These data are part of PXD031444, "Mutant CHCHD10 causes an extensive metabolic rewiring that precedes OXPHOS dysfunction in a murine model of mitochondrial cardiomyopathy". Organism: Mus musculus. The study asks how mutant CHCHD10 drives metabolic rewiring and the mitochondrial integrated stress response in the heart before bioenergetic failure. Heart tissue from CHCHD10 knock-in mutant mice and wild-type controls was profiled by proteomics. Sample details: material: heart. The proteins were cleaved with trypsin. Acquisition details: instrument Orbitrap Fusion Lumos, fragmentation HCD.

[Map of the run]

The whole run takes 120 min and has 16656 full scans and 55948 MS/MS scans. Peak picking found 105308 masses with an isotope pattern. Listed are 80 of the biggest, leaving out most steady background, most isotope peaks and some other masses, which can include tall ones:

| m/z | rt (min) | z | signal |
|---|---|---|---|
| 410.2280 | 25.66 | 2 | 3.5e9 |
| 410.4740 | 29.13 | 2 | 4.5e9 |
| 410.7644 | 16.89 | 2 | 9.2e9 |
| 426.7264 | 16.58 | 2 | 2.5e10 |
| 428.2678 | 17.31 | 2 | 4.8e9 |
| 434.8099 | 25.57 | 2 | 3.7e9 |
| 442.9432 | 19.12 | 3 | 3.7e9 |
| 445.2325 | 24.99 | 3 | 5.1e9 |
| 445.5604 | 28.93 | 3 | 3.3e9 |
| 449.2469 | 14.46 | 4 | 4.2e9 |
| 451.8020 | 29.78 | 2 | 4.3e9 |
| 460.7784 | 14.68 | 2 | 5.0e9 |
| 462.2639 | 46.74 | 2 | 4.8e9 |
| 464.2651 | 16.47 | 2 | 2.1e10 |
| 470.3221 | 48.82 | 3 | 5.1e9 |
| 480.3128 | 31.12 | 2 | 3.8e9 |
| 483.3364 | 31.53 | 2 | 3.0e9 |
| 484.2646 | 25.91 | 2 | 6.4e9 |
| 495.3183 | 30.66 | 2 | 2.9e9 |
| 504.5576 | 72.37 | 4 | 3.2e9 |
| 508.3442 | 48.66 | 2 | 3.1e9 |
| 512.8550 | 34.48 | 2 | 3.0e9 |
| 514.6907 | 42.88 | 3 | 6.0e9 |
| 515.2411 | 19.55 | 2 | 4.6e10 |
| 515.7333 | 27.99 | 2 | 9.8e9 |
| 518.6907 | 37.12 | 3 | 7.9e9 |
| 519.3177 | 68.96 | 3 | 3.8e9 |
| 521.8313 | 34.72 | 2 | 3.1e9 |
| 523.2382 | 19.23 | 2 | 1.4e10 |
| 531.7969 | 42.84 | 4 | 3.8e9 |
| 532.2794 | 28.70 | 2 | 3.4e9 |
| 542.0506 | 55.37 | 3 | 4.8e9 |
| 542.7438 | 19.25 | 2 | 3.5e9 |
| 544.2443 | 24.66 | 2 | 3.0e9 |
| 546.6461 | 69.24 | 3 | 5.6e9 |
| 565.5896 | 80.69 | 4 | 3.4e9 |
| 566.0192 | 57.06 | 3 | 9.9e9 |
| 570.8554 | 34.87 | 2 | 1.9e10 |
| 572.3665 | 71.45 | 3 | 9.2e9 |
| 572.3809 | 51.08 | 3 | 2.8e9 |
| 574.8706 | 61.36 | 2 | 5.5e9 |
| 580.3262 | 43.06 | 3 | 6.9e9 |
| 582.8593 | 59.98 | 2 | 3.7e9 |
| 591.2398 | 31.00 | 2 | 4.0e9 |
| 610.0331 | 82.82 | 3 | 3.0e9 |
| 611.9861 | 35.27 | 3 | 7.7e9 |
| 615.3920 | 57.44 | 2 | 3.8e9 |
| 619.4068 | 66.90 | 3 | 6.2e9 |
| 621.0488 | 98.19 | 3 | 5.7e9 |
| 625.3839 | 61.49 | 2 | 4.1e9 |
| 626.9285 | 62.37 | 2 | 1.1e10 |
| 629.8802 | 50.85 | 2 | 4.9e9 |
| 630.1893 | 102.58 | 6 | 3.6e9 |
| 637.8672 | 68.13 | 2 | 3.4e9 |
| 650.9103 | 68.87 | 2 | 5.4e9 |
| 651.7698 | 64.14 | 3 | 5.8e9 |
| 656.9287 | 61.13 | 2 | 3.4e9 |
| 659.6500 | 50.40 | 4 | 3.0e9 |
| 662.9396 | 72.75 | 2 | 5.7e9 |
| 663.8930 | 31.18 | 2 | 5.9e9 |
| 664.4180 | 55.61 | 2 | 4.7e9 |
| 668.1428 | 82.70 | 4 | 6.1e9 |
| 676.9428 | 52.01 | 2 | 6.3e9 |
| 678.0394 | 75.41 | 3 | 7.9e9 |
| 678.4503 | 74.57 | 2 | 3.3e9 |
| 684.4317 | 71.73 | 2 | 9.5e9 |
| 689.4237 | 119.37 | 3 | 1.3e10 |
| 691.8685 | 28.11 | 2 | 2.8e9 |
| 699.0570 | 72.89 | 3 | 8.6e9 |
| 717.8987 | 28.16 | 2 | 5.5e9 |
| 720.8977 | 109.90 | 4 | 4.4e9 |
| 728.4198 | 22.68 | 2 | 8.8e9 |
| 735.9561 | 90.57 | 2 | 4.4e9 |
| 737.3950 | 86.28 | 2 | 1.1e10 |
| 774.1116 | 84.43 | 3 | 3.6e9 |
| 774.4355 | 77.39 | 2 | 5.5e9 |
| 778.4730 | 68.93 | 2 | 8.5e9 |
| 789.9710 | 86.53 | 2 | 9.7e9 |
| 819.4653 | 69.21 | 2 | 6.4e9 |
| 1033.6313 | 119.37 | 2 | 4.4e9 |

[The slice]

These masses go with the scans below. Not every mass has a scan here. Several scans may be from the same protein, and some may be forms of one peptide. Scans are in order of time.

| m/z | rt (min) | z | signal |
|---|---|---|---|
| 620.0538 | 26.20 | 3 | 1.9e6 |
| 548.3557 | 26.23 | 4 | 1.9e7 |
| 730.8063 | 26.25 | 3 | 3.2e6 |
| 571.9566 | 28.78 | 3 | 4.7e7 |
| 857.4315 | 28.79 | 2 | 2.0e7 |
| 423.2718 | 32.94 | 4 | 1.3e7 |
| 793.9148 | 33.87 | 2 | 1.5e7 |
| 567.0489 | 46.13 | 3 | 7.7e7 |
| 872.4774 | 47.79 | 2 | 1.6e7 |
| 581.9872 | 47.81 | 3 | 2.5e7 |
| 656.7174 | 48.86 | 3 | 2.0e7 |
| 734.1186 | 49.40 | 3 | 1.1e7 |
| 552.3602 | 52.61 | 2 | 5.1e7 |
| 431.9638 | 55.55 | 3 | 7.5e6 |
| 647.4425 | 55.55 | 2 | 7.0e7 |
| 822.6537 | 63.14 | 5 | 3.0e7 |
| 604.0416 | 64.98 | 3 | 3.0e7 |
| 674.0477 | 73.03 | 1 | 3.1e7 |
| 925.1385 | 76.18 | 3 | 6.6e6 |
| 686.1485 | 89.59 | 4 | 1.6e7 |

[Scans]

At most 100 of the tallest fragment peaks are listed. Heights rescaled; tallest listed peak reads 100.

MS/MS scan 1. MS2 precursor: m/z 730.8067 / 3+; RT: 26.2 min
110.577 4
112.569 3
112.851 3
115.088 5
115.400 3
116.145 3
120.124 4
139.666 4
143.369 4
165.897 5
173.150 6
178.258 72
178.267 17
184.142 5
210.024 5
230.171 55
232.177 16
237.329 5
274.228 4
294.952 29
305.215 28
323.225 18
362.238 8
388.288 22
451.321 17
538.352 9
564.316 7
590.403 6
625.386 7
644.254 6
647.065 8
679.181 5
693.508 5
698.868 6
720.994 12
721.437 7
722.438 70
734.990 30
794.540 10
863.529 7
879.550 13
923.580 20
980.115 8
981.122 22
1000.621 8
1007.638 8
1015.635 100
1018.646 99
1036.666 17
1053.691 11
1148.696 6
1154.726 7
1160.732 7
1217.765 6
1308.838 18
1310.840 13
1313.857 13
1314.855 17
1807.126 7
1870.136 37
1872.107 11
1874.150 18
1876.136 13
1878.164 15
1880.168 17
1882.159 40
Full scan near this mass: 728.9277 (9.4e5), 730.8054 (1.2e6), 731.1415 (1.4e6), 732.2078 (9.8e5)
What it could be:
1. (tmtpro)-GK(tmtpro)EIK(tmtpro)PSSK(tmtpro) (0.99)
Protein: Titin (Ttn, A2ASS6)
Peaks accounted for:
| m/z | ion |
|---|---|
| 305.215 | whole tag |
| 362.238 | b1 |
| 451.321 | y1 |
| 538.352 | y2 |
| 625.386 | y3 |
| 722.438 | y4 |
| 734.990 | b5(2+) |
| 794.540 | b2 |
| 923.580 | b3 |
| 1018.646 | b4-H2O |
| 1036.666 | b4 |

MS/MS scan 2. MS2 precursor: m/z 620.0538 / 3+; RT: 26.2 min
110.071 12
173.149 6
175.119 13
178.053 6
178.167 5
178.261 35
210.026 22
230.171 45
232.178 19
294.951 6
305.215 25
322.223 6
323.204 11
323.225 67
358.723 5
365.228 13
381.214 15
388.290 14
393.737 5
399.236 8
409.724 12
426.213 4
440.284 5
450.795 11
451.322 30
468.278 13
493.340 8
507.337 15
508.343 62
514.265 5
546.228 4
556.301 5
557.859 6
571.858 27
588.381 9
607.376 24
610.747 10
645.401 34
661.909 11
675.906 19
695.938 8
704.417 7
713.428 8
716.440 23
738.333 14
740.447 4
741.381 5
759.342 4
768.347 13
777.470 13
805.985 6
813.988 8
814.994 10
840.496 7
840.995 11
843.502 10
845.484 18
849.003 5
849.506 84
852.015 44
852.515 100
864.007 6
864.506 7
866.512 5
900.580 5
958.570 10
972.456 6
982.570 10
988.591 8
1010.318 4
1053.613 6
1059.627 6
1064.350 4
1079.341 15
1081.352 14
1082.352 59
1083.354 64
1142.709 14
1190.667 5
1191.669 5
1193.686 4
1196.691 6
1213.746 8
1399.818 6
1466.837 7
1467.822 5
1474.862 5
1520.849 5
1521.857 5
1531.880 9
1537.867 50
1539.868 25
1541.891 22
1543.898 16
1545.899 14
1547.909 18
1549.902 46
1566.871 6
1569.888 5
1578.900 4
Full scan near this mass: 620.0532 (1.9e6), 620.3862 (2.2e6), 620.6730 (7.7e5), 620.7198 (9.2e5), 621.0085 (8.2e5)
What it could be:
1. (tmtpro)-YK(tmtpro)IEAHGK(tmtpro) (0.99)
Protein: Titin (Ttn, A2ASS6)
Peaks accounted for:
| m/z | ion |
|---|---|
| 110.071 | Imm-H |
| 305.215 | whole tag |
| 323.204 | y3(2+) |
| 358.723 | y4(2+) |
| 440.284 | a1 |
| 450.795 | b2(2+) |
| 451.322 | y1 |
| 468.278 | b1 |
| 507.337 | b3(2+) |
| 508.343 | y2 |
| 571.858 | b4(2+) |
| 607.376 | b5(2+) |
| 645.401 | y3 |
| 675.906 | b6(2+) |
| 695.938 | y7(2+) |
| 704.417 | b7(2+) |
| 716.440 | y4 |
| 845.484 | y5 |
| 900.580 | b2 |
| 958.570 | y6 |
| 1142.709 | b4 |
| 1213.746 | b5 |

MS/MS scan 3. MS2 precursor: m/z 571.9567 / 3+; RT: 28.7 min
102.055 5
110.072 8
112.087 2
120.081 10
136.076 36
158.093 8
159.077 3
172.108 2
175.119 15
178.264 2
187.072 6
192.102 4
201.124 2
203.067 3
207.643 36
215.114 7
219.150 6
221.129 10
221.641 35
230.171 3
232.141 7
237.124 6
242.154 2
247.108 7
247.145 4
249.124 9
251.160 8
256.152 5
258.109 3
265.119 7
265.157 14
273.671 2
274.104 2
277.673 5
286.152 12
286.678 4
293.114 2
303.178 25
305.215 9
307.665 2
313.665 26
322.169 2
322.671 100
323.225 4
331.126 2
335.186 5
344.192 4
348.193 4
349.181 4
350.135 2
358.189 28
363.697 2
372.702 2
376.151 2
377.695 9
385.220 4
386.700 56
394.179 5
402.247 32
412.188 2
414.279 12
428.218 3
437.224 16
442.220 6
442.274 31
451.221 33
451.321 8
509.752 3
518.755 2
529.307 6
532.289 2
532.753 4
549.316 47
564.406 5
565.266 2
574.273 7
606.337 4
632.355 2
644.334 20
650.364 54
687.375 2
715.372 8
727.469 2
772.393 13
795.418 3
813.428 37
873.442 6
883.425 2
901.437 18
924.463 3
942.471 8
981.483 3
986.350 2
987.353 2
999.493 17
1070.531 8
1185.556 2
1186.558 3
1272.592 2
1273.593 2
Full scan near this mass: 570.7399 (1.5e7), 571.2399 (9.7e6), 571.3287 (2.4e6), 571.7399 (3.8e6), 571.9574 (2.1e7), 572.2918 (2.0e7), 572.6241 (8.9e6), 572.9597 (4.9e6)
What it could be:
1. (tmtpro)-HSDAGEYTFVAGR (0.99)
Protein: Titin (Ttn, A2ASS6)
Peaks accounted for:
| m/z | ion |
|---|---|
| 102.055 | Imm-E |
| 110.072 | Imm-H |
| 112.087 | Imm-R-NH3 |
| 120.081 | Imm-F |
| 136.076 | Imm-Y |
| 158.093 | y1-NH3 |
| 159.077 | DA-CO internal |
| 175.119 | y1 |
| 187.072 | DA internal |
| 203.067 | SD internal |
| 215.114 | y2-NH3 |
| 219.150 | FV-CO internal |
| 221.129 | TF-CO internal |
| 221.641 | b1(2+) |
| 232.141 | y2 |
| 237.124 | YT-CO internal |
| 247.108 | YT-H2O internal |
| 247.145 | FV internal |
| 249.124 | TF internal |
| 256.152 | b2-H2O(2+) |
| 258.109 | AGE internal |
| 265.119 | YT internal |
| 265.157 | b2(2+) |
| 274.104 | SDA internal |
| 286.152 | y3-NH3 |
| 293.114 | EY internal |
| 303.178 | y3 |
| 305.215 | whole tag |
| 313.665 | b3-H2O(2+) |
| 322.671 | b3(2+) |
| 331.126 | SDAG internal |
| 348.193 | TFV internal |
| 349.181 | b4-H2O(2+) |
| 350.135 | GEY internal |
| 358.189 | b4(2+) |
| 377.695 | b5-H2O(2+) |
| 385.220 | y4-NH3 |
| 386.700 | b5(2+) |
| 394.179 | YTF-H2O internal |
| 402.247 | y4 |
| 412.188 | YTF internal |
| 414.279 | a1 |
| 442.220 | b6-H2O(2+) |
| 442.274 | b1 |
| 451.221 | b6(2+) |
| 529.307 | b2 |
| 532.289 | y5-NH3 |
| 532.753 | b7(2+) |
| 549.316 | y5 |
| 574.273 | b8-H2O(2+) |
| 632.355 | y6-H2O |
| 644.334 | b3 |
| 650.364 | y6 |
| 687.375 | a4 |
| 715.372 | b4 |
| 772.393 | b5 |
| 795.418 | y7-H2O |
| 813.428 | y7 |
| 873.442 | a6 |
| 883.425 | b6-H2O |
| 901.437 | b6 |
| 924.463 | y8-H2O |
| 942.471 | y8 |
| 981.483 | y9-H2O |
| 999.493 | y9 |
| 1070.531 | y10 |
| 1185.556 | y11 |
| 1186.558 | y11 M+1 |
| 1272.592 | y12 |
| 1273.593 | y12 M+1 |

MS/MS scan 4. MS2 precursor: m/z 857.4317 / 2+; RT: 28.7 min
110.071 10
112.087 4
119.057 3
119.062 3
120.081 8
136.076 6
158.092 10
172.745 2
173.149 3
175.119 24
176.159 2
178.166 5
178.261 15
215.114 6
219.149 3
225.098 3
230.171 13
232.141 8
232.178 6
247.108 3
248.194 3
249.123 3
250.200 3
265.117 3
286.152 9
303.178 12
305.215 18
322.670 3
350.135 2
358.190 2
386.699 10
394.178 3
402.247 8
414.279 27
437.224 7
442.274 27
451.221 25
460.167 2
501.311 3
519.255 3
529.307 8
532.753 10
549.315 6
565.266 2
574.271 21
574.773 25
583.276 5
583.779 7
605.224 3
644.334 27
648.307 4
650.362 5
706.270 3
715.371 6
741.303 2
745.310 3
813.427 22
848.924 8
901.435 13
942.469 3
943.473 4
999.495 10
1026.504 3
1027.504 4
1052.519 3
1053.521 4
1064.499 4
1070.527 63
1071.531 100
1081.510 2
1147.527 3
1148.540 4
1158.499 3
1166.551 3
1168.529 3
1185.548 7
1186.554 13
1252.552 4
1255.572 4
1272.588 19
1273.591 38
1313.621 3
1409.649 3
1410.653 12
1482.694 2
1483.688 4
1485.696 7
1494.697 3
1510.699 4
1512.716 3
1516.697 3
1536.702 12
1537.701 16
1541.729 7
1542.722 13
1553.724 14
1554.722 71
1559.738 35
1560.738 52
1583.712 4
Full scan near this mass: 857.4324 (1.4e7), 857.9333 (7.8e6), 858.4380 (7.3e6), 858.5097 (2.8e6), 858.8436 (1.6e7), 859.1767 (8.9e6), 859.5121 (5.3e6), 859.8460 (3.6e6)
Same neutral mass as scan 3, at another charge and at about the same time. The peaks in common include scan 3's y5, y6, y7, y8, y9, y10, y11 and y12.
What it could be:
1. (tmtpro)-HSDAGEYTFVAGR (0.99)
Protein: Titin (Ttn, A2ASS6)
Peaks accounted for:
| m/z | ion |
|---|---|
| 110.071 | Imm-H |
| 112.087 | Imm-R-NH3 |
| 120.081 | Imm-F |
| 136.076 | Imm-Y |
| 158.092 | y1-NH3 |
| 175.119 | y1 |
| 215.114 | y2-NH3 |
| 232.141 | y2 |
| 247.108 | YT-H2O internal |
| 249.123 | TF internal |
| 265.117 | YT internal |
| 286.152 | y3-NH3 |
| 303.178 | y3 |
| 305.215 | whole tag |
| 350.135 | GEY internal |
| 402.247 | y4 |
| 414.279 | a1 |
| 442.274 | b1 |
| 451.221 | b6(2+) |
| 501.311 | a2 |
| 529.307 | b2 |
| 532.753 | b7(2+) |
| 549.315 | y5 |
| 574.271 | b8-H2O(2+) |
| 574.773 | b8-H2O(2+) M+1 |
| 583.276 | b8(2+) |
| 583.779 | b8(2+) M+1 |
| 644.334 | b3 |
| 650.362 | y6 |
| 715.371 | b4 |
| 813.427 | y7 |
| 848.924 | parent-NH3(2+) |
| 901.435 | b6 |
| 942.469 | y8 |
| 943.473 | y8 M+1 |
| 999.495 | y9 |
| 1052.519 | y10-H2O |
| 1053.521 | y10-H2O M+1 |
| 1064.499 | b7 |
| 1070.527 | y10 |
| 1147.527 | b8-H2O |
| 1168.529 | y11-NH3 |
| 1185.548 | y11 |
| 1255.572 | y12-NH3 |
| 1272.588 | y12 |

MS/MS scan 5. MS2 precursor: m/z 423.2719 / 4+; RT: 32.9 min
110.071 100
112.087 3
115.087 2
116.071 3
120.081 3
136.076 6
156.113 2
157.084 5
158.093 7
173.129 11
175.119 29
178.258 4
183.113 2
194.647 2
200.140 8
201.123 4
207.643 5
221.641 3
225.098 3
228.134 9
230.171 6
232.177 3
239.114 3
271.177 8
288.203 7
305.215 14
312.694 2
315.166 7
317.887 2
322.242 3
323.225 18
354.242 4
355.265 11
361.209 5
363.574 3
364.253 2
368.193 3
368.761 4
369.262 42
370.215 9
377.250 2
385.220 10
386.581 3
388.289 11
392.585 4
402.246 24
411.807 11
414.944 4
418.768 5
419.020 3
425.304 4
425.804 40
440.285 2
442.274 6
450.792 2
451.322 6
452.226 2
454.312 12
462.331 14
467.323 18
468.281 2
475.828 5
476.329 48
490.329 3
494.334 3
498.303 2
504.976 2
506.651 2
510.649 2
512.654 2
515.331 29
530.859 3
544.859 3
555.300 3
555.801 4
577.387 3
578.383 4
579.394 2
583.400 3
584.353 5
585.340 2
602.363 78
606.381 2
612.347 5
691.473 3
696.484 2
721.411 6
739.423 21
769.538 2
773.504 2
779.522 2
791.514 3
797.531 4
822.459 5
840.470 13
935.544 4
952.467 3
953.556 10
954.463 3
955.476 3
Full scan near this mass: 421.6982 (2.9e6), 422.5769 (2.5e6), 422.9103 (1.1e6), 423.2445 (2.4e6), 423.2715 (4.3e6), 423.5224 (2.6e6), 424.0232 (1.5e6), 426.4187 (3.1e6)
What it could be:
1. (tmtpro)-K(tmtpro)LTHSLNIR (0.99)
Protein: Titin (Ttn, A2ASS6)
Peaks accounted for:
| m/z | ion |
|---|---|
| 110.071 | Imm-H |
| 112.087 | Imm-R-NH3 |
| 158.093 | y1-NH3 |
| 173.129 | SL-CO internal |
| 175.119 | y1 |
| 183.113 | SL-H2O internal |
| 200.140 | LN-CO internal |
| 201.123 | SL internal |
| 225.098 | HS internal |
| 228.134 | LN internal |
| 239.114 | TH internal |
| 271.177 | y2-NH3 |
| 288.203 | y2 |
| 305.215 | whole tag |
| 315.166 | SLN internal |
| 361.209 | y6-H2O(2+) |
| 363.574 | b4(3+) |
| 369.262 | b1(2+) |
| 370.215 | y6(2+) |
| 385.220 | y3-NH3 |
| 392.585 | b5(3+) |
| 402.246 | y3 |
| 418.768 | parent-H2O(4+) |
| 419.020 | parent-H2O(4+) M+1 |
| 425.804 | b2(2+) |
| 452.226 | HSLN internal |
| 467.323 | b3-H2O(2+) |
| 468.281 | y8-H2O(2+) |
| 476.329 | b3(2+) |
| 498.303 | y4-NH3 |
| 515.331 | y4 |
| 544.859 | b4(2+) |
| 584.353 | y5-H2O |
| 585.340 | y5-NH3 |
| 602.363 | y5 |
| 721.411 | y6-H2O |
| 739.423 | y6 |
| 822.459 | y7-H2O |
| 840.470 | y7 |
| 935.544 | y8-H2O |
| 953.556 | y8 |

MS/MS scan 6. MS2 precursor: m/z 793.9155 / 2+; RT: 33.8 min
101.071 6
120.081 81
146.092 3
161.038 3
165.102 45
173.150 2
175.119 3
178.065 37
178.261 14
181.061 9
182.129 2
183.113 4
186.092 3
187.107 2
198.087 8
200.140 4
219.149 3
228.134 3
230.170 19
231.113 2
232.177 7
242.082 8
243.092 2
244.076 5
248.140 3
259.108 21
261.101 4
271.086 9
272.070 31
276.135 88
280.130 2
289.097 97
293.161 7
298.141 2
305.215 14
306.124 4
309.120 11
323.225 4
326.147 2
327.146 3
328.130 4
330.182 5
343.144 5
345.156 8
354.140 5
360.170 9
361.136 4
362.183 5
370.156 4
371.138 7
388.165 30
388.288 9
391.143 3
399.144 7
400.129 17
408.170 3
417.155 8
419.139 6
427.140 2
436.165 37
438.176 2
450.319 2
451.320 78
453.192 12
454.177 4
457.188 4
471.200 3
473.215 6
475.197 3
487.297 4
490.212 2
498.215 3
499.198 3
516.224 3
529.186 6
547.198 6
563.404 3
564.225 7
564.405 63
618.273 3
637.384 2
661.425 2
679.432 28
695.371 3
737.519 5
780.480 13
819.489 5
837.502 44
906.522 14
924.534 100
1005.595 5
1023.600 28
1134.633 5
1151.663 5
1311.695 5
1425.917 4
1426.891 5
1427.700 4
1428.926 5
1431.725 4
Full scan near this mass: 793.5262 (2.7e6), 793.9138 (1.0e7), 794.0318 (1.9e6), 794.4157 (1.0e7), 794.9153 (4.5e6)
What it could be:
1. FQC(cam)QVSGTDLK(tmtpro) (0.99)
Protein: Titin (Ttn, A2ASS6)
Peaks accounted for:
| m/z | ion |
|---|---|
| 101.071 | Imm-Q |
| 120.081 | Imm-F |
| 187.107 | VS internal |
| 200.140 | QV-CO internal |
| 228.134 | QV internal |
| 248.140 | a2 |
| 259.108 | b2-NH3 |
| 261.101 | QC(cam)-CO internal |
| 276.135 | b2 |
| 289.097 | QC(cam) internal |
| 305.215 | whole tag |
| 361.136 | SGTD internal |
| 388.165 | C(cam)QV internal |
| 408.170 | a3 |
| 417.155 | QC(cam)Q internal |
| 419.139 | b3-NH3 |
| 436.165 | b3 |
| 451.320 | y1 |
| 475.197 | C(cam)QVS internal |
| 516.224 | QC(cam)QV internal |
| 547.198 | b4-NH3 |
| 564.225 | b4 |
| 564.405 | y2 |
| 661.425 | y3-H2O |
| 679.432 | y3 |
| 780.480 | y4 |
| 819.489 | y5-H2O |
| 837.502 | y5 |
| 906.522 | y6-H2O |
| 924.534 | y6 |
| 1005.595 | y7-H2O |
| 1023.600 | y7 |
| 1134.633 | y8-NH3 |
| 1151.663 | y8 |
| 1311.695 | y9 |

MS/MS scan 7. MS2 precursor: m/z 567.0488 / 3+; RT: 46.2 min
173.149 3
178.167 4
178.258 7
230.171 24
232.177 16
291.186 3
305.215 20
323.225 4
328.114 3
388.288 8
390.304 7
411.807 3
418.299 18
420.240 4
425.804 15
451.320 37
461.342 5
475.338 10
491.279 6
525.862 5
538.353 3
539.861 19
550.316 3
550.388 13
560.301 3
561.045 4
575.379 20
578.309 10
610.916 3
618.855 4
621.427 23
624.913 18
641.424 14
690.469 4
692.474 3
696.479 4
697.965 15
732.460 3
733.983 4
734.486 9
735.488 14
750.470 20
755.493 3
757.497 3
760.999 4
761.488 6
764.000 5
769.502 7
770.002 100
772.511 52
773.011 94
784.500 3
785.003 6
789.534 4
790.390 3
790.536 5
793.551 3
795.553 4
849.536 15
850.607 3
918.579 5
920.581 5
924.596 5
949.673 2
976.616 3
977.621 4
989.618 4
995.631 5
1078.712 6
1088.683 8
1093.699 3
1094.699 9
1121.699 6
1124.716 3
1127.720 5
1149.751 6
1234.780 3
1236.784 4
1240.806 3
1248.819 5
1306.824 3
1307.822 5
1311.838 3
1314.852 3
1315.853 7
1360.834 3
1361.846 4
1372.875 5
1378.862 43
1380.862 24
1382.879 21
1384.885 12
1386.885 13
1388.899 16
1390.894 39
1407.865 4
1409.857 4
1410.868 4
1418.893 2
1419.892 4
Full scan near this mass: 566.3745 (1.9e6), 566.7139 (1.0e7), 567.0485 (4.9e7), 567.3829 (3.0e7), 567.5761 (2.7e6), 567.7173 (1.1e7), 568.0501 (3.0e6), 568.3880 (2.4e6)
What it could be:
1. (tmtpro)-LK(tmtpro)VEAVK(tmtpro) (0.99)
Protein: Titin (Ttn, A2ASS6)
Peaks accounted for:
| m/z | ion |
|---|---|
| 305.215 | whole tag |
| 390.304 | a1 |
| 418.299 | b1 |
| 425.804 | b2(2+) |
| 451.320 | y1 |
| 475.338 | b3(2+) |
| 539.861 | b4(2+) |
| 550.388 | y2 |
| 561.045 | parent-H2O(3+) |
| 575.379 | b5(2+) |
| 621.427 | y3 |
| 624.913 | b6(2+) |
| 641.424 | y6(2+) |
| 732.460 | y4-H2O |
| 750.470 | y4 |
| 849.536 | y5 |
| 850.607 | b2 |
| 949.673 | b3 |
| 1078.712 | b4 |
| 1149.751 | b5 |
| 1248.819 | b6 |

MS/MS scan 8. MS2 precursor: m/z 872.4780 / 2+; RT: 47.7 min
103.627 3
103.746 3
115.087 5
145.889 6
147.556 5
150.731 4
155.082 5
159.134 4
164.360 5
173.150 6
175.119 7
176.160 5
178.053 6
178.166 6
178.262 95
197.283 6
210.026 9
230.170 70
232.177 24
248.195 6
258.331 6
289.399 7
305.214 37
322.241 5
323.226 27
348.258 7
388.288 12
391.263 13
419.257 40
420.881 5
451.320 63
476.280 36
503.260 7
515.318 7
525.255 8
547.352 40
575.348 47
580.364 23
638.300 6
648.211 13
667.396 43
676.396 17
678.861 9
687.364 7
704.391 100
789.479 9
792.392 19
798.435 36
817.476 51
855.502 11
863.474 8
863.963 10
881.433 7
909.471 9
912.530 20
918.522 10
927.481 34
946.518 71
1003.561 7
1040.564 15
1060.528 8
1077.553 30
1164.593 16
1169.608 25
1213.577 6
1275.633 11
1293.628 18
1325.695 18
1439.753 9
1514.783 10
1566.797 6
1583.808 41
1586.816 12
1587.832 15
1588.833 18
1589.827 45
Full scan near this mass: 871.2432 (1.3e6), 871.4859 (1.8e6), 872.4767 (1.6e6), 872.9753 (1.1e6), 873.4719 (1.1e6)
What it could be:
1. (tmtpro)-NGVEIEMSEK(tmtpro) (0.99)
Protein: Titin (Ttn, A2ASS6)
Peaks accounted for:
| m/z | ion |
|---|---|
| 305.214 | whole tag |
| 391.263 | a1 |
| 419.257 | b1 |
| 451.320 | y1 |
| 476.280 | b2 |
| 547.352 | a3 |
| 575.348 | b3 |
| 580.364 | y2 |
| 667.396 | y3 |
| 676.396 | a4 |
| 687.364 | b4-NH3 |
| 704.391 | b4 |
| 789.479 | a5 |
| 798.435 | y4 |
| 817.476 | b5 |
| 863.474 | parent-H2O(2+) |
| 863.963 | parent-NH3(2+) |
| 909.471 | y5-H2O |
| 918.522 | a6 |
| 927.481 | y5 |
| 946.518 | b6 |
| 1040.564 | y6 |
| 1060.528 | b7-NH3 |
| 1077.553 | b7 |
| 1164.593 | b8 |
| 1169.608 | y7 |
| 1275.633 | b9-H2O |
| 1293.628 | b9 |
| 1325.695 | y9 |

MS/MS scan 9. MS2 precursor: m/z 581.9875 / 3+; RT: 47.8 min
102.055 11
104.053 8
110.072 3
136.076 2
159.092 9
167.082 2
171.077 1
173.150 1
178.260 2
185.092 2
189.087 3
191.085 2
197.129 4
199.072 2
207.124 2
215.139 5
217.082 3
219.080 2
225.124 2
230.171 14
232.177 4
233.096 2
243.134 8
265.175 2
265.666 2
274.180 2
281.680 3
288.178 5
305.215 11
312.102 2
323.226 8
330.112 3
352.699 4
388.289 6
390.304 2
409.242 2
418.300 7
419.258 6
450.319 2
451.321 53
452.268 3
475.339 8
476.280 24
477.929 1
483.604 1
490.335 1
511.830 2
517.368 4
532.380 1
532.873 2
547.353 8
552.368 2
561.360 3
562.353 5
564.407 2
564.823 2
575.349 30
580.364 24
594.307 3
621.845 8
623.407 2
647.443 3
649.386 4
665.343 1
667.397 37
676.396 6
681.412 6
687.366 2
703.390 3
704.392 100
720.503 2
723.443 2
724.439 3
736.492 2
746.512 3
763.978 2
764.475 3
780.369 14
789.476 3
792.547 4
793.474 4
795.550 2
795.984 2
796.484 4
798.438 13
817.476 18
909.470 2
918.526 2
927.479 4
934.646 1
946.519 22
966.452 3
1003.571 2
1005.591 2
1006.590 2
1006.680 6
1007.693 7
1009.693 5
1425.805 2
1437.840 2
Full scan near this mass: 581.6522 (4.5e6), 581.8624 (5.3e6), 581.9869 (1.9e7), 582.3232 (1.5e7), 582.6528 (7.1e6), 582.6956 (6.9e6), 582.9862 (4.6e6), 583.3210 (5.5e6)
Same neutral mass as scan 8, at another charge and at about the same time. Recurring here: scan 8's b4, b5, b6, y1, y2, y3, y4 and y5.
What it could be:
1. (tmtpro)-NGVEIEMSEK(tmtpro) (0.99)
Protein: Titin (Ttn, A2ASS6)
Peaks accounted for:
| m/z | ion |
|---|---|
| 102.055 | Imm-E |
| 104.053 | Imm-M |
| 189.087 | SE-CO internal |
| 191.085 | MS-CO internal |
| 199.072 | SE-H2O internal |
| 215.139 | EI-CO internal |
| 217.082 | SE internal |
| 219.080 | MS internal |
| 225.124 | EI-H2O internal |
| 243.134 | EI internal |
| 281.680 | y2-H2O(2+) |
| 305.215 | whole tag |
| 419.258 | b1 |
| 451.321 | y1 |
| 476.280 | b2 |
| 547.353 | a3 |
| 562.353 | y2-H2O |
| 575.349 | b3 |
| 580.364 | y2 |
| 649.386 | y3-H2O |
| 667.397 | y3 |
| 676.396 | a4 |
| 687.366 | b4-NH3 |
| 704.392 | b4 |
| 789.476 | a5 |
| 798.438 | y4 |
| 817.476 | b5 |
| 909.470 | y5-H2O |
| 918.526 | a6 |
| 927.479 | y5 |
| 946.519 | b6 |

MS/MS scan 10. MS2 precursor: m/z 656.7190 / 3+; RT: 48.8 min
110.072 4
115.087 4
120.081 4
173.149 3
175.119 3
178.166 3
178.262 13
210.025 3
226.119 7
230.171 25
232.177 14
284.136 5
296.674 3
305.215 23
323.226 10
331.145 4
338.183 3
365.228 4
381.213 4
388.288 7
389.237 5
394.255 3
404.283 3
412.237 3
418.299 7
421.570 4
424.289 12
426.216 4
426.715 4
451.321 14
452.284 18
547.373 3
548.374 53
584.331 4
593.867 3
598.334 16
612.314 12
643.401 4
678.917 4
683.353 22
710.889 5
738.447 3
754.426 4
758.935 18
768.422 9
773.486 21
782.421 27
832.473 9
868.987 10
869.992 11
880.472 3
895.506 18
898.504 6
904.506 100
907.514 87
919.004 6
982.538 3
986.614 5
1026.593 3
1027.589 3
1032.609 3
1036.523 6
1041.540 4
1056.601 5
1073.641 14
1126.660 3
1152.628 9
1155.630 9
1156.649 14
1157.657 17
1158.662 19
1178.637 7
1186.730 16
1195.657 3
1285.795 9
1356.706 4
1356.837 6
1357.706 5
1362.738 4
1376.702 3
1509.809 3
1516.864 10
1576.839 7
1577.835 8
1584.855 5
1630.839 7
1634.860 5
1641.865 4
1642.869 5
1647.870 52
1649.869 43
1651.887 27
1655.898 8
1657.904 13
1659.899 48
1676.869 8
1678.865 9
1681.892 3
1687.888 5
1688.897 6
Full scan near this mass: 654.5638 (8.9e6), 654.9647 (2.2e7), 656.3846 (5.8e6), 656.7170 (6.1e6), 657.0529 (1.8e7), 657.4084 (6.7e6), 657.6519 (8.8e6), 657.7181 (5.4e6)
What it could be:
1. (tmtpro)-FC(cam)AVISGRPQPK(tmtpro) (0.99)
Protein: Titin (Ttn, A2ASS6)
Peaks accounted for:
| m/z | ion |
|---|---|
| 120.081 | Imm-F |
| 305.215 | whole tag |
| 331.145 | C(cam)AV internal |
| 424.289 | a1 |
| 451.321 | y1 |
| 452.284 | b1 |
| 548.374 | y2 |
| 593.867 | y8(2+) |
| 598.334 | b8(2+) |
| 612.314 | b2 |
| 643.401 | y9(2+) |
| 678.917 | y10(2+) |
| 683.353 | b3 |
| 710.889 | b10(2+) |
| 754.426 | a4 |
| 758.935 | y11(2+) |
| 773.486 | y4 |
| 782.421 | b4 |
| 895.506 | b5 |
| 982.538 | b6 |
| 986.614 | y6 |
| 1073.641 | y7 |
| 1178.637 | b8-NH3 |
| 1186.730 | y8 |
| 1195.657 | b8 |
| 1285.795 | y9 |
| 1356.837 | y10 |
| 1516.864 | y11 |

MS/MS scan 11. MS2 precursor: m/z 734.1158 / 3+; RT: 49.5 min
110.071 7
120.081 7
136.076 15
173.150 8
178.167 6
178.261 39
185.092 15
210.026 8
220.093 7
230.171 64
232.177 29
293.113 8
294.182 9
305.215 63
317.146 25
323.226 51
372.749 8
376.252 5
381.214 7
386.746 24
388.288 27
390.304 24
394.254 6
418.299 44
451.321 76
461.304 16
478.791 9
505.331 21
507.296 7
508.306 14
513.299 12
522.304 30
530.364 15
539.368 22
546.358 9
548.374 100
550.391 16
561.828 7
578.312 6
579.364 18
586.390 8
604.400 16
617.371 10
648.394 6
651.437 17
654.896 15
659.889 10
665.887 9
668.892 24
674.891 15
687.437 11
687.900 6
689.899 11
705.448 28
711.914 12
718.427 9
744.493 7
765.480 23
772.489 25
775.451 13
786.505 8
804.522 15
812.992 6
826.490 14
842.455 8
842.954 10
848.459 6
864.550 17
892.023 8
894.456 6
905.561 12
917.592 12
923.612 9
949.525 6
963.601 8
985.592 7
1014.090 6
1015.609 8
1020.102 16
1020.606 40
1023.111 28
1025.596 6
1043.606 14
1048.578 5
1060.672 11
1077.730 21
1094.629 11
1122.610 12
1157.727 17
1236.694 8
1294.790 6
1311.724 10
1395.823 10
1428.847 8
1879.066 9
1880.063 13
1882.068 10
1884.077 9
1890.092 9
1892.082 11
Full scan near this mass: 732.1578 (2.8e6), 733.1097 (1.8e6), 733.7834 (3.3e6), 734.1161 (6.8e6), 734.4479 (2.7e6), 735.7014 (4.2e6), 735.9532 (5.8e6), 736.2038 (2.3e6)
What it could be:
1. (tmtpro)-LSVTVTGC(cam)PK(tmtpro)PK(tmtpro) picked at isotope +1 (0.99)
Protein: Titin (Ttn, A2ASS6)
Peaks accounted for:
| m/z | ion |
|---|---|
| 305.215 | whole tag |
| 390.304 | a1 |
| 418.299 | b1 |
| 451.321 | y1 |
| 505.331 | b2 |
| 530.364 | y2-H2O |
| 539.368 | y4(2+) |
| 548.374 | y2 |
| 586.390 | b3-H2O |
| 604.400 | b3 |
| 687.437 | b4-H2O |
| 689.899 | y7-NH3(2+) |
| 705.448 | b4 |
| 786.505 | b5-H2O |
| 804.522 | b5 |
| 826.490 | b10(2+) |
| 905.561 | b6 |
| 1077.730 | y4 |
| 1122.610 | b8 |
| 1294.790 | y6 |
| 1395.823 | y7 |

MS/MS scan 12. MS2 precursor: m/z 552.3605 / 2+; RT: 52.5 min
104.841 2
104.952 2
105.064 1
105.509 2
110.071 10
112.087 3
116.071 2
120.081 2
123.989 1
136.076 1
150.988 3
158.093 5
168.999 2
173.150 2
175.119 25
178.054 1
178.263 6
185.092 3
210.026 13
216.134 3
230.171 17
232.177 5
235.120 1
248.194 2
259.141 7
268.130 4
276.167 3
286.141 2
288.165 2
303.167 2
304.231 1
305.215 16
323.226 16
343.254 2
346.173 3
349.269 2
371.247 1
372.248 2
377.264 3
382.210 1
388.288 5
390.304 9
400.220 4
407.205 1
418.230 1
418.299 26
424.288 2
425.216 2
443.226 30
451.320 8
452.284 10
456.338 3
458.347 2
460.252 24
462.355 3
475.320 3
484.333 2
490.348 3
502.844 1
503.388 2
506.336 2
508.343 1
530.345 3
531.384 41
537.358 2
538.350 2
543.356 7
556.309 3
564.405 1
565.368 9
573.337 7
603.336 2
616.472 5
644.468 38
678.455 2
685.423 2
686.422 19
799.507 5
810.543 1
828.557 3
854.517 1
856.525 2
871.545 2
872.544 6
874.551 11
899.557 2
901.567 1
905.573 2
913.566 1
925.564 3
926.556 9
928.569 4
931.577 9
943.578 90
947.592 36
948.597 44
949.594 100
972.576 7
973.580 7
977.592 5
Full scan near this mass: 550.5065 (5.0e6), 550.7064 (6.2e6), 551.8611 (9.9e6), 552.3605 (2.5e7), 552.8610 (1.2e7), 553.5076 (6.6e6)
What it could be:
1. (tmtpro)-LLIPSTR (0.90)
Protein: Titin (Ttn, A2ASS6)
Peaks accounted for:
| m/z | ion |
|---|---|
| 112.087 | Imm-R-NH3 |
| 158.093 | y1-NH3 |
| 175.119 | y1 |
| 259.141 | y2-NH3 |
| 268.130 | PST-H2O internal |
| 276.167 | y2 |
| 286.141 | PST internal |
| 305.215 | whole tag |
| 346.173 | y3-NH3 |
| 390.304 | a1 |
| 418.299 | b1 |
| 443.226 | y4-NH3 |
| 460.252 | y4 |
| 503.388 | a2 |
| 531.384 | b2 |
| 543.356 | parent-H2O(2+) |
| 556.309 | y5-NH3 |
| 573.337 | y5 |
| 616.472 | a3 |
| 644.468 | b3 |
| 686.422 | y6 |
| 810.543 | b5-H2O |
| 828.557 | b5 |

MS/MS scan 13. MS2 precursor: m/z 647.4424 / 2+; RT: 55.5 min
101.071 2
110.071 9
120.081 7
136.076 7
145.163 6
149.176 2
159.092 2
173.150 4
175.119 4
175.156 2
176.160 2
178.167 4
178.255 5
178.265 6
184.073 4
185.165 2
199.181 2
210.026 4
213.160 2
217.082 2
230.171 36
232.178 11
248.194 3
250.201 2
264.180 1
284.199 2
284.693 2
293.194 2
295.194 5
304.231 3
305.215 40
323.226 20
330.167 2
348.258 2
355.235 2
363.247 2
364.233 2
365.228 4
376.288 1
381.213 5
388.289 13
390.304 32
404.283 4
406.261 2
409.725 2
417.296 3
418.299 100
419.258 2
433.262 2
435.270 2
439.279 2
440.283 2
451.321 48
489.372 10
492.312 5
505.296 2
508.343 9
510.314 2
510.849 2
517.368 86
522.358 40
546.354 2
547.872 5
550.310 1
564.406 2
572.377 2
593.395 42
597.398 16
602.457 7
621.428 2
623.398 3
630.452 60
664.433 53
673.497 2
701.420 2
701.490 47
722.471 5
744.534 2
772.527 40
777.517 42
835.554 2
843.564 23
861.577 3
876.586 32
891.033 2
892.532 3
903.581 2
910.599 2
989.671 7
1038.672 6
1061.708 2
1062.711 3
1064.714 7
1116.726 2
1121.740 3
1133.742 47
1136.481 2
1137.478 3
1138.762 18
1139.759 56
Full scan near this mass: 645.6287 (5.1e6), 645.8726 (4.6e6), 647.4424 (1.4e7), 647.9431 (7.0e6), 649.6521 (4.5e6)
What it could be:
1. (tmtpro)-LVIAAAK(tmtpro) (0.98)
Protein: Titin (Ttn, A2ASS6) (or a close relative)
Peaks accounted for:
| m/z | ion |
|---|---|
| 185.165 | VI-CO internal |
| 213.160 | VI internal |
| 284.199 | VIA internal |
| 305.215 | whole tag |
| 355.235 | VIAA internal |
| 390.304 | a1 |
| 418.299 | b1 |
| 451.321 | y1 |
| 489.372 | a2 |
| 517.368 | b2 |
| 522.358 | y2 |
| 593.395 | y3 |
| 602.457 | a3 |
| 630.452 | b3 |
| 664.433 | y4 |
| 673.497 | a4 |
| 701.490 | b4 |
| 744.534 | a5 |
| 772.527 | b5 |
| 777.517 | y5 |
| 843.564 | b6 |
| 876.586 | y6 |

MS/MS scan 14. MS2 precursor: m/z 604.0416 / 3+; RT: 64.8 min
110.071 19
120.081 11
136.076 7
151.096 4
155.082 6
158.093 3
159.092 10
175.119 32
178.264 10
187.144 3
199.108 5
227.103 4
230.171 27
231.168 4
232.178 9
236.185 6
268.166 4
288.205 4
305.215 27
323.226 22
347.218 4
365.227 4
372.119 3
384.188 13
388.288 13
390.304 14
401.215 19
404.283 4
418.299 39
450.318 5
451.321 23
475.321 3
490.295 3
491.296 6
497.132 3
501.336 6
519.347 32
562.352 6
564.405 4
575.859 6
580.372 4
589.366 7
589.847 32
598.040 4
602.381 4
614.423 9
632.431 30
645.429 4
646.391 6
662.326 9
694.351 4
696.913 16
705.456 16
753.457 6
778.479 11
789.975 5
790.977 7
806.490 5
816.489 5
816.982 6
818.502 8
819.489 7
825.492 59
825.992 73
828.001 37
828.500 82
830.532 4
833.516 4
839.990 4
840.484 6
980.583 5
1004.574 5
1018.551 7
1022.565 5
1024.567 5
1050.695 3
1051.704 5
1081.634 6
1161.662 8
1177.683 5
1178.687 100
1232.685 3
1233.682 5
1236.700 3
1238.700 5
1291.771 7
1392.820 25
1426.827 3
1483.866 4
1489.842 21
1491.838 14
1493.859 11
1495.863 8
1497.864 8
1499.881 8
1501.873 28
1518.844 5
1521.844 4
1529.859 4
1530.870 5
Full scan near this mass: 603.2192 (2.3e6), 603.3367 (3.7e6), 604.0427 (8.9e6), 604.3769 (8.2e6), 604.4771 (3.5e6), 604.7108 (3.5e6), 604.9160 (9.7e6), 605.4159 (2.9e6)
What it could be:
1. (tmtpro)-ITIPTFK(tmtpro)PER (0.99)
Protein: Titin (Ttn, A2ASS6)
Peaks accounted for:
| m/z | ion |
|---|---|
| 120.081 | Imm-F |
| 158.093 | y1-NH3 |
| 175.119 | y1 |
| 305.215 | whole tag |
| 384.188 | y3-NH3 |
| 390.304 | a1 |
| 401.215 | y3 |
| 418.299 | b1 |
| 501.336 | b2-H2O |
| 519.347 | b2 |
| 589.847 | y7(2+) |
| 598.040 | parent-H2O(3+) |
| 614.423 | b3-H2O |
| 632.431 | b3 |
| 646.391 | y8(2+) |
| 696.913 | y9(2+) |
| 705.456 | b7(2+) |
| 778.479 | PTFK(tmtpro) internal |
| 816.489 | y4-NH3 |
| 818.502 | b9(2+) |
| 830.532 | b5 |
| 833.516 | y4 |
| 980.583 | y5 |
| 1004.574 | PTFK(tmtpro)PE internal |
| 1081.634 | y6 |
| 1161.662 | y7-NH3 |
| 1178.687 | y7 |
| 1291.771 | y8 |
| 1392.820 | y9 |

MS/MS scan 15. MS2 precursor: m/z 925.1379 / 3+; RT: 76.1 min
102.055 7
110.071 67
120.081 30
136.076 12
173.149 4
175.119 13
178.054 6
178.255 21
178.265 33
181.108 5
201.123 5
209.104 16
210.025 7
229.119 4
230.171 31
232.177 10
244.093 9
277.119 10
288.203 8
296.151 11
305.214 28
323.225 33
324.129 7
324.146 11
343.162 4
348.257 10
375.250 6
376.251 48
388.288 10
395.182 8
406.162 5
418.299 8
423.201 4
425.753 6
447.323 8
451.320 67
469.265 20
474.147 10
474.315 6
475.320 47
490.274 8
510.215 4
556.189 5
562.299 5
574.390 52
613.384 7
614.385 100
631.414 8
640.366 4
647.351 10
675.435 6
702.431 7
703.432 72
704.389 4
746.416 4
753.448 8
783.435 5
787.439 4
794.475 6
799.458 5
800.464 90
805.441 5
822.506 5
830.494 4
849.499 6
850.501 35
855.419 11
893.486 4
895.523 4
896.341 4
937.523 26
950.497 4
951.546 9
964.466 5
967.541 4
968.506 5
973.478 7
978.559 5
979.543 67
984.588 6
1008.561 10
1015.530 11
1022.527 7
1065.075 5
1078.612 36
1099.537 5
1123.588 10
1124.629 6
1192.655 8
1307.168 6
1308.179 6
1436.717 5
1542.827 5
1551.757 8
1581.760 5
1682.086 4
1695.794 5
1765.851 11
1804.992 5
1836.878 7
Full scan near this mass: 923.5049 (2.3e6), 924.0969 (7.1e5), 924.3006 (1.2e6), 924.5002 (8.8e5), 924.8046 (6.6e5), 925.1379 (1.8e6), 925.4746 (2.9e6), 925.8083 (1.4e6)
What it could be:
1. (tmtpro)-AVVEFEVNEDDVDAHWYK(tmtpro) (0.99)
Protein: Titin (Ttn, A2ASS6)
Peaks accounted for:
| m/z | ion |
|---|---|
| 102.055 | Imm-E |
| 110.071 | Imm-H |
| 120.081 | Imm-F |
| 136.076 | Imm-Y |
| 181.108 | AH-CO internal |
| 201.123 | VE-CO internal |
| 209.104 | AH internal |
| 229.119 | VE internal |
| 244.093 | NE internal |
| 277.119 | EF internal |
| 296.151 | HW-CO internal |
| 305.214 | whole tag |
| 324.129 | DAH internal |
| 324.146 | HW internal |
| 343.162 | EVN internal |
| 348.257 | a1 |
| 376.251 | b1 |
| 395.182 | AHW internal |
| 406.162 | EFE internal |
| 423.201 | VDAH internal |
| 447.323 | a2 |
| 451.320 | y1 |
| 469.265 | y4(2+) |
| 474.147 | NEDD internal |
| 475.320 | b2 |
| 562.299 | y6(2+) |
| 574.390 | b3 |
| 614.385 | y2 |
| 675.435 | a4 |
| 703.432 | b4 |
| 783.435 | y3-NH3 |
| 800.464 | y3 |
| 822.506 | a5 |
| 850.501 | b5 |
| 937.523 | y4 |
| 951.546 | a6 |
| 979.543 | b6 |
| 1008.561 | y5 |
| 1078.612 | b7 |
| 1123.588 | y6 |
| 1192.655 | b8 |
| 1436.717 | b10 |
| 1551.757 | b11 |
| 1581.760 | y10 |
| 1695.794 | y11 |
| 1765.851 | b13 |
| 1836.878 | b14 |

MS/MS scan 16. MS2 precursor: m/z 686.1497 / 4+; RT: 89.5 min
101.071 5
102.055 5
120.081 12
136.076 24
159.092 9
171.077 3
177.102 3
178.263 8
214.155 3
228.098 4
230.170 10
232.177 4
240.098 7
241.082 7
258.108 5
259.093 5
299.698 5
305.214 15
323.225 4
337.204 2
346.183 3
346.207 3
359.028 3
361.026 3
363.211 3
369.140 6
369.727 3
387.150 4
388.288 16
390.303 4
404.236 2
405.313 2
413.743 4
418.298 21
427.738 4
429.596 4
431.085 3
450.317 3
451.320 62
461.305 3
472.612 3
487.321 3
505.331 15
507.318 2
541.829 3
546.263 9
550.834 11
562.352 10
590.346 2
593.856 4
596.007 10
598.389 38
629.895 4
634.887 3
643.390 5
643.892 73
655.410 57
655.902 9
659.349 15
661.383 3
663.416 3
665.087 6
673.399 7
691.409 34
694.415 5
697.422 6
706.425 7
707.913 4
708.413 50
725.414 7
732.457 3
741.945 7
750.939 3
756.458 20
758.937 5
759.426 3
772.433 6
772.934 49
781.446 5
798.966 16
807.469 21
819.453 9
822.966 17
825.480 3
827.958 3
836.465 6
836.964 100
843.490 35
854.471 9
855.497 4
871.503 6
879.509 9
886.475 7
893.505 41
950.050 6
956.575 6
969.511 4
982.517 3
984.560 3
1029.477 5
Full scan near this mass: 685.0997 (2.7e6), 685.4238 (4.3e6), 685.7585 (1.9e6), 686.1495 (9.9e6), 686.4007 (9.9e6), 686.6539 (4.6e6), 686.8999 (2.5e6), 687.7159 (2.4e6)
What it could be:
1. (tmtpro)-ISWYK(tmtpro)EEQLLSTGFK(tmtpro) (0.99)
Protein: Titin (Ttn, A2ASS6)
Peaks accounted for:
| m/z | ion |
|---|---|
| 101.071 | Imm-Q |
| 102.055 | Imm-E |
| 120.081 | Imm-F |
| 136.076 | Imm-Y |
| 159.092 | Imm-W |
| 240.098 | EQ-H2O internal |
| 241.082 | EE-H2O internal |
| 258.108 | EQ internal |
| 259.093 | EE internal |
| 299.698 | y2(2+) |
| 305.214 | whole tag |
| 369.140 | EEQ-H2O internal |
| 369.727 | y4-H2O(2+) |
| 387.150 | EEQ internal |
| 390.303 | a1 |
| 418.298 | b1 |
| 451.320 | y1 |
| 487.321 | b2-H2O |
| 505.331 | b2 |
| 562.352 | K(tmtpro)E internal |
| 598.389 | y2 |
| 634.887 | b5-H2O(2+) |
| 643.892 | b5(2+) |
| 655.410 | y3 |
| 663.416 | a3 |
| 673.399 | b3-H2O |
| 691.409 | b3 |
| 708.413 | b6(2+) |
| 725.414 | YK(tmtpro)E internal |
| 756.458 | y4 |
| 772.934 | b7(2+) |
| 819.453 | K(tmtpro)EEQ internal |
| 825.480 | y5-H2O |
| 827.958 | b8-H2O(2+) |
| 836.465 | b4-H2O |
| 836.964 | b8(2+) |
| 843.490 | y5 |
| 854.471 | b4 |
| 893.505 | b9(2+) |
| 950.050 | b10(2+) |
| 956.575 | y6 |
| 984.560 | b11-H2O(2+) |

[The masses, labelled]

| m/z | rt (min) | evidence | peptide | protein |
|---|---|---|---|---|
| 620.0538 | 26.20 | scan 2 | (tmtpro)-YK(tmtpro)IEAHGK(tmtpro) | Ttn |
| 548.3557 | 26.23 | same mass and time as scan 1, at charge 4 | (tmtpro)-GK(tmtpro)EIK(tmtpro)PSSK(tmtpro) | Ttn |
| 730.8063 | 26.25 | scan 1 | (tmtpro)-GK(tmtpro)EIK(tmtpro)PSSK(tmtpro) | Ttn |
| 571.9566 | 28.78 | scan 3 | (tmtpro)-HSDAGEYTFVAGR | Ttn |
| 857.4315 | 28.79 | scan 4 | (tmtpro)-HSDAGEYTFVAGR | Ttn |
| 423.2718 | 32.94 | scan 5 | (tmtpro)-K(tmtpro)LTHSLNIR | Ttn |
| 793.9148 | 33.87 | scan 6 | FQC(cam)QVSGTDLK(tmtpro) | Ttn |
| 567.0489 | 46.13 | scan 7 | (tmtpro)-LK(tmtpro)VEAVK(tmtpro) | Ttn |
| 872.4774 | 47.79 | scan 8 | (tmtpro)-NGVEIEMSEK(tmtpro) | Ttn |
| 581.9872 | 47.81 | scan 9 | (tmtpro)-NGVEIEMSEK(tmtpro) | Ttn |
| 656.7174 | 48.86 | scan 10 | (tmtpro)-FC(cam)AVISGRPQPK(tmtpro) | Ttn |
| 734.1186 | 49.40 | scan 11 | (tmtpro)-LSVTVTGC(cam)PK(tmtpro)PK(tmtpro) picked at isotope +1 | Ttn |
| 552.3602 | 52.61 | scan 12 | (tmtpro)-LLIPSTR | Ttn |
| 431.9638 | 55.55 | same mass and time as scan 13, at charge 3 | (tmtpro)-LVIAAAK(tmtpro) | Ttn (or a close relative) |
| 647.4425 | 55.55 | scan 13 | (tmtpro)-LVIAAAK(tmtpro) | Ttn (or a close relative) |
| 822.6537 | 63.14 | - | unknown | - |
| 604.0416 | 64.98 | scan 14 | (tmtpro)-ITIPTFK(tmtpro)PER | Ttn |
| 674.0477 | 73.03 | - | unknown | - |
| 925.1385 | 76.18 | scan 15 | (tmtpro)-AVVEFEVNEDDVDAHWYK(tmtpro) | Ttn |
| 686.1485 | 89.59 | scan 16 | (tmtpro)-ISWYK(tmtpro)EEQLLSTGFK(tmtpro) | Ttn |

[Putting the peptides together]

- Scans 1, 2, 3, 4, 5, 6, 7, 8, 9, 10, 11, 12, 13, 14, 15 and 16: 14 peptides of Titin (Ttn, A2ASS6). These scans cover residues 2065-2074, 2575-2591, 2682-2688, 2708-2714, 2923-2932, 3026-3034, 3120-3126, 3170-3187, 3218-3230, 3264-3290, 3370-3380 and 3528-3539 of its 35213 residues. 1 of the peptides could also come from a close relative.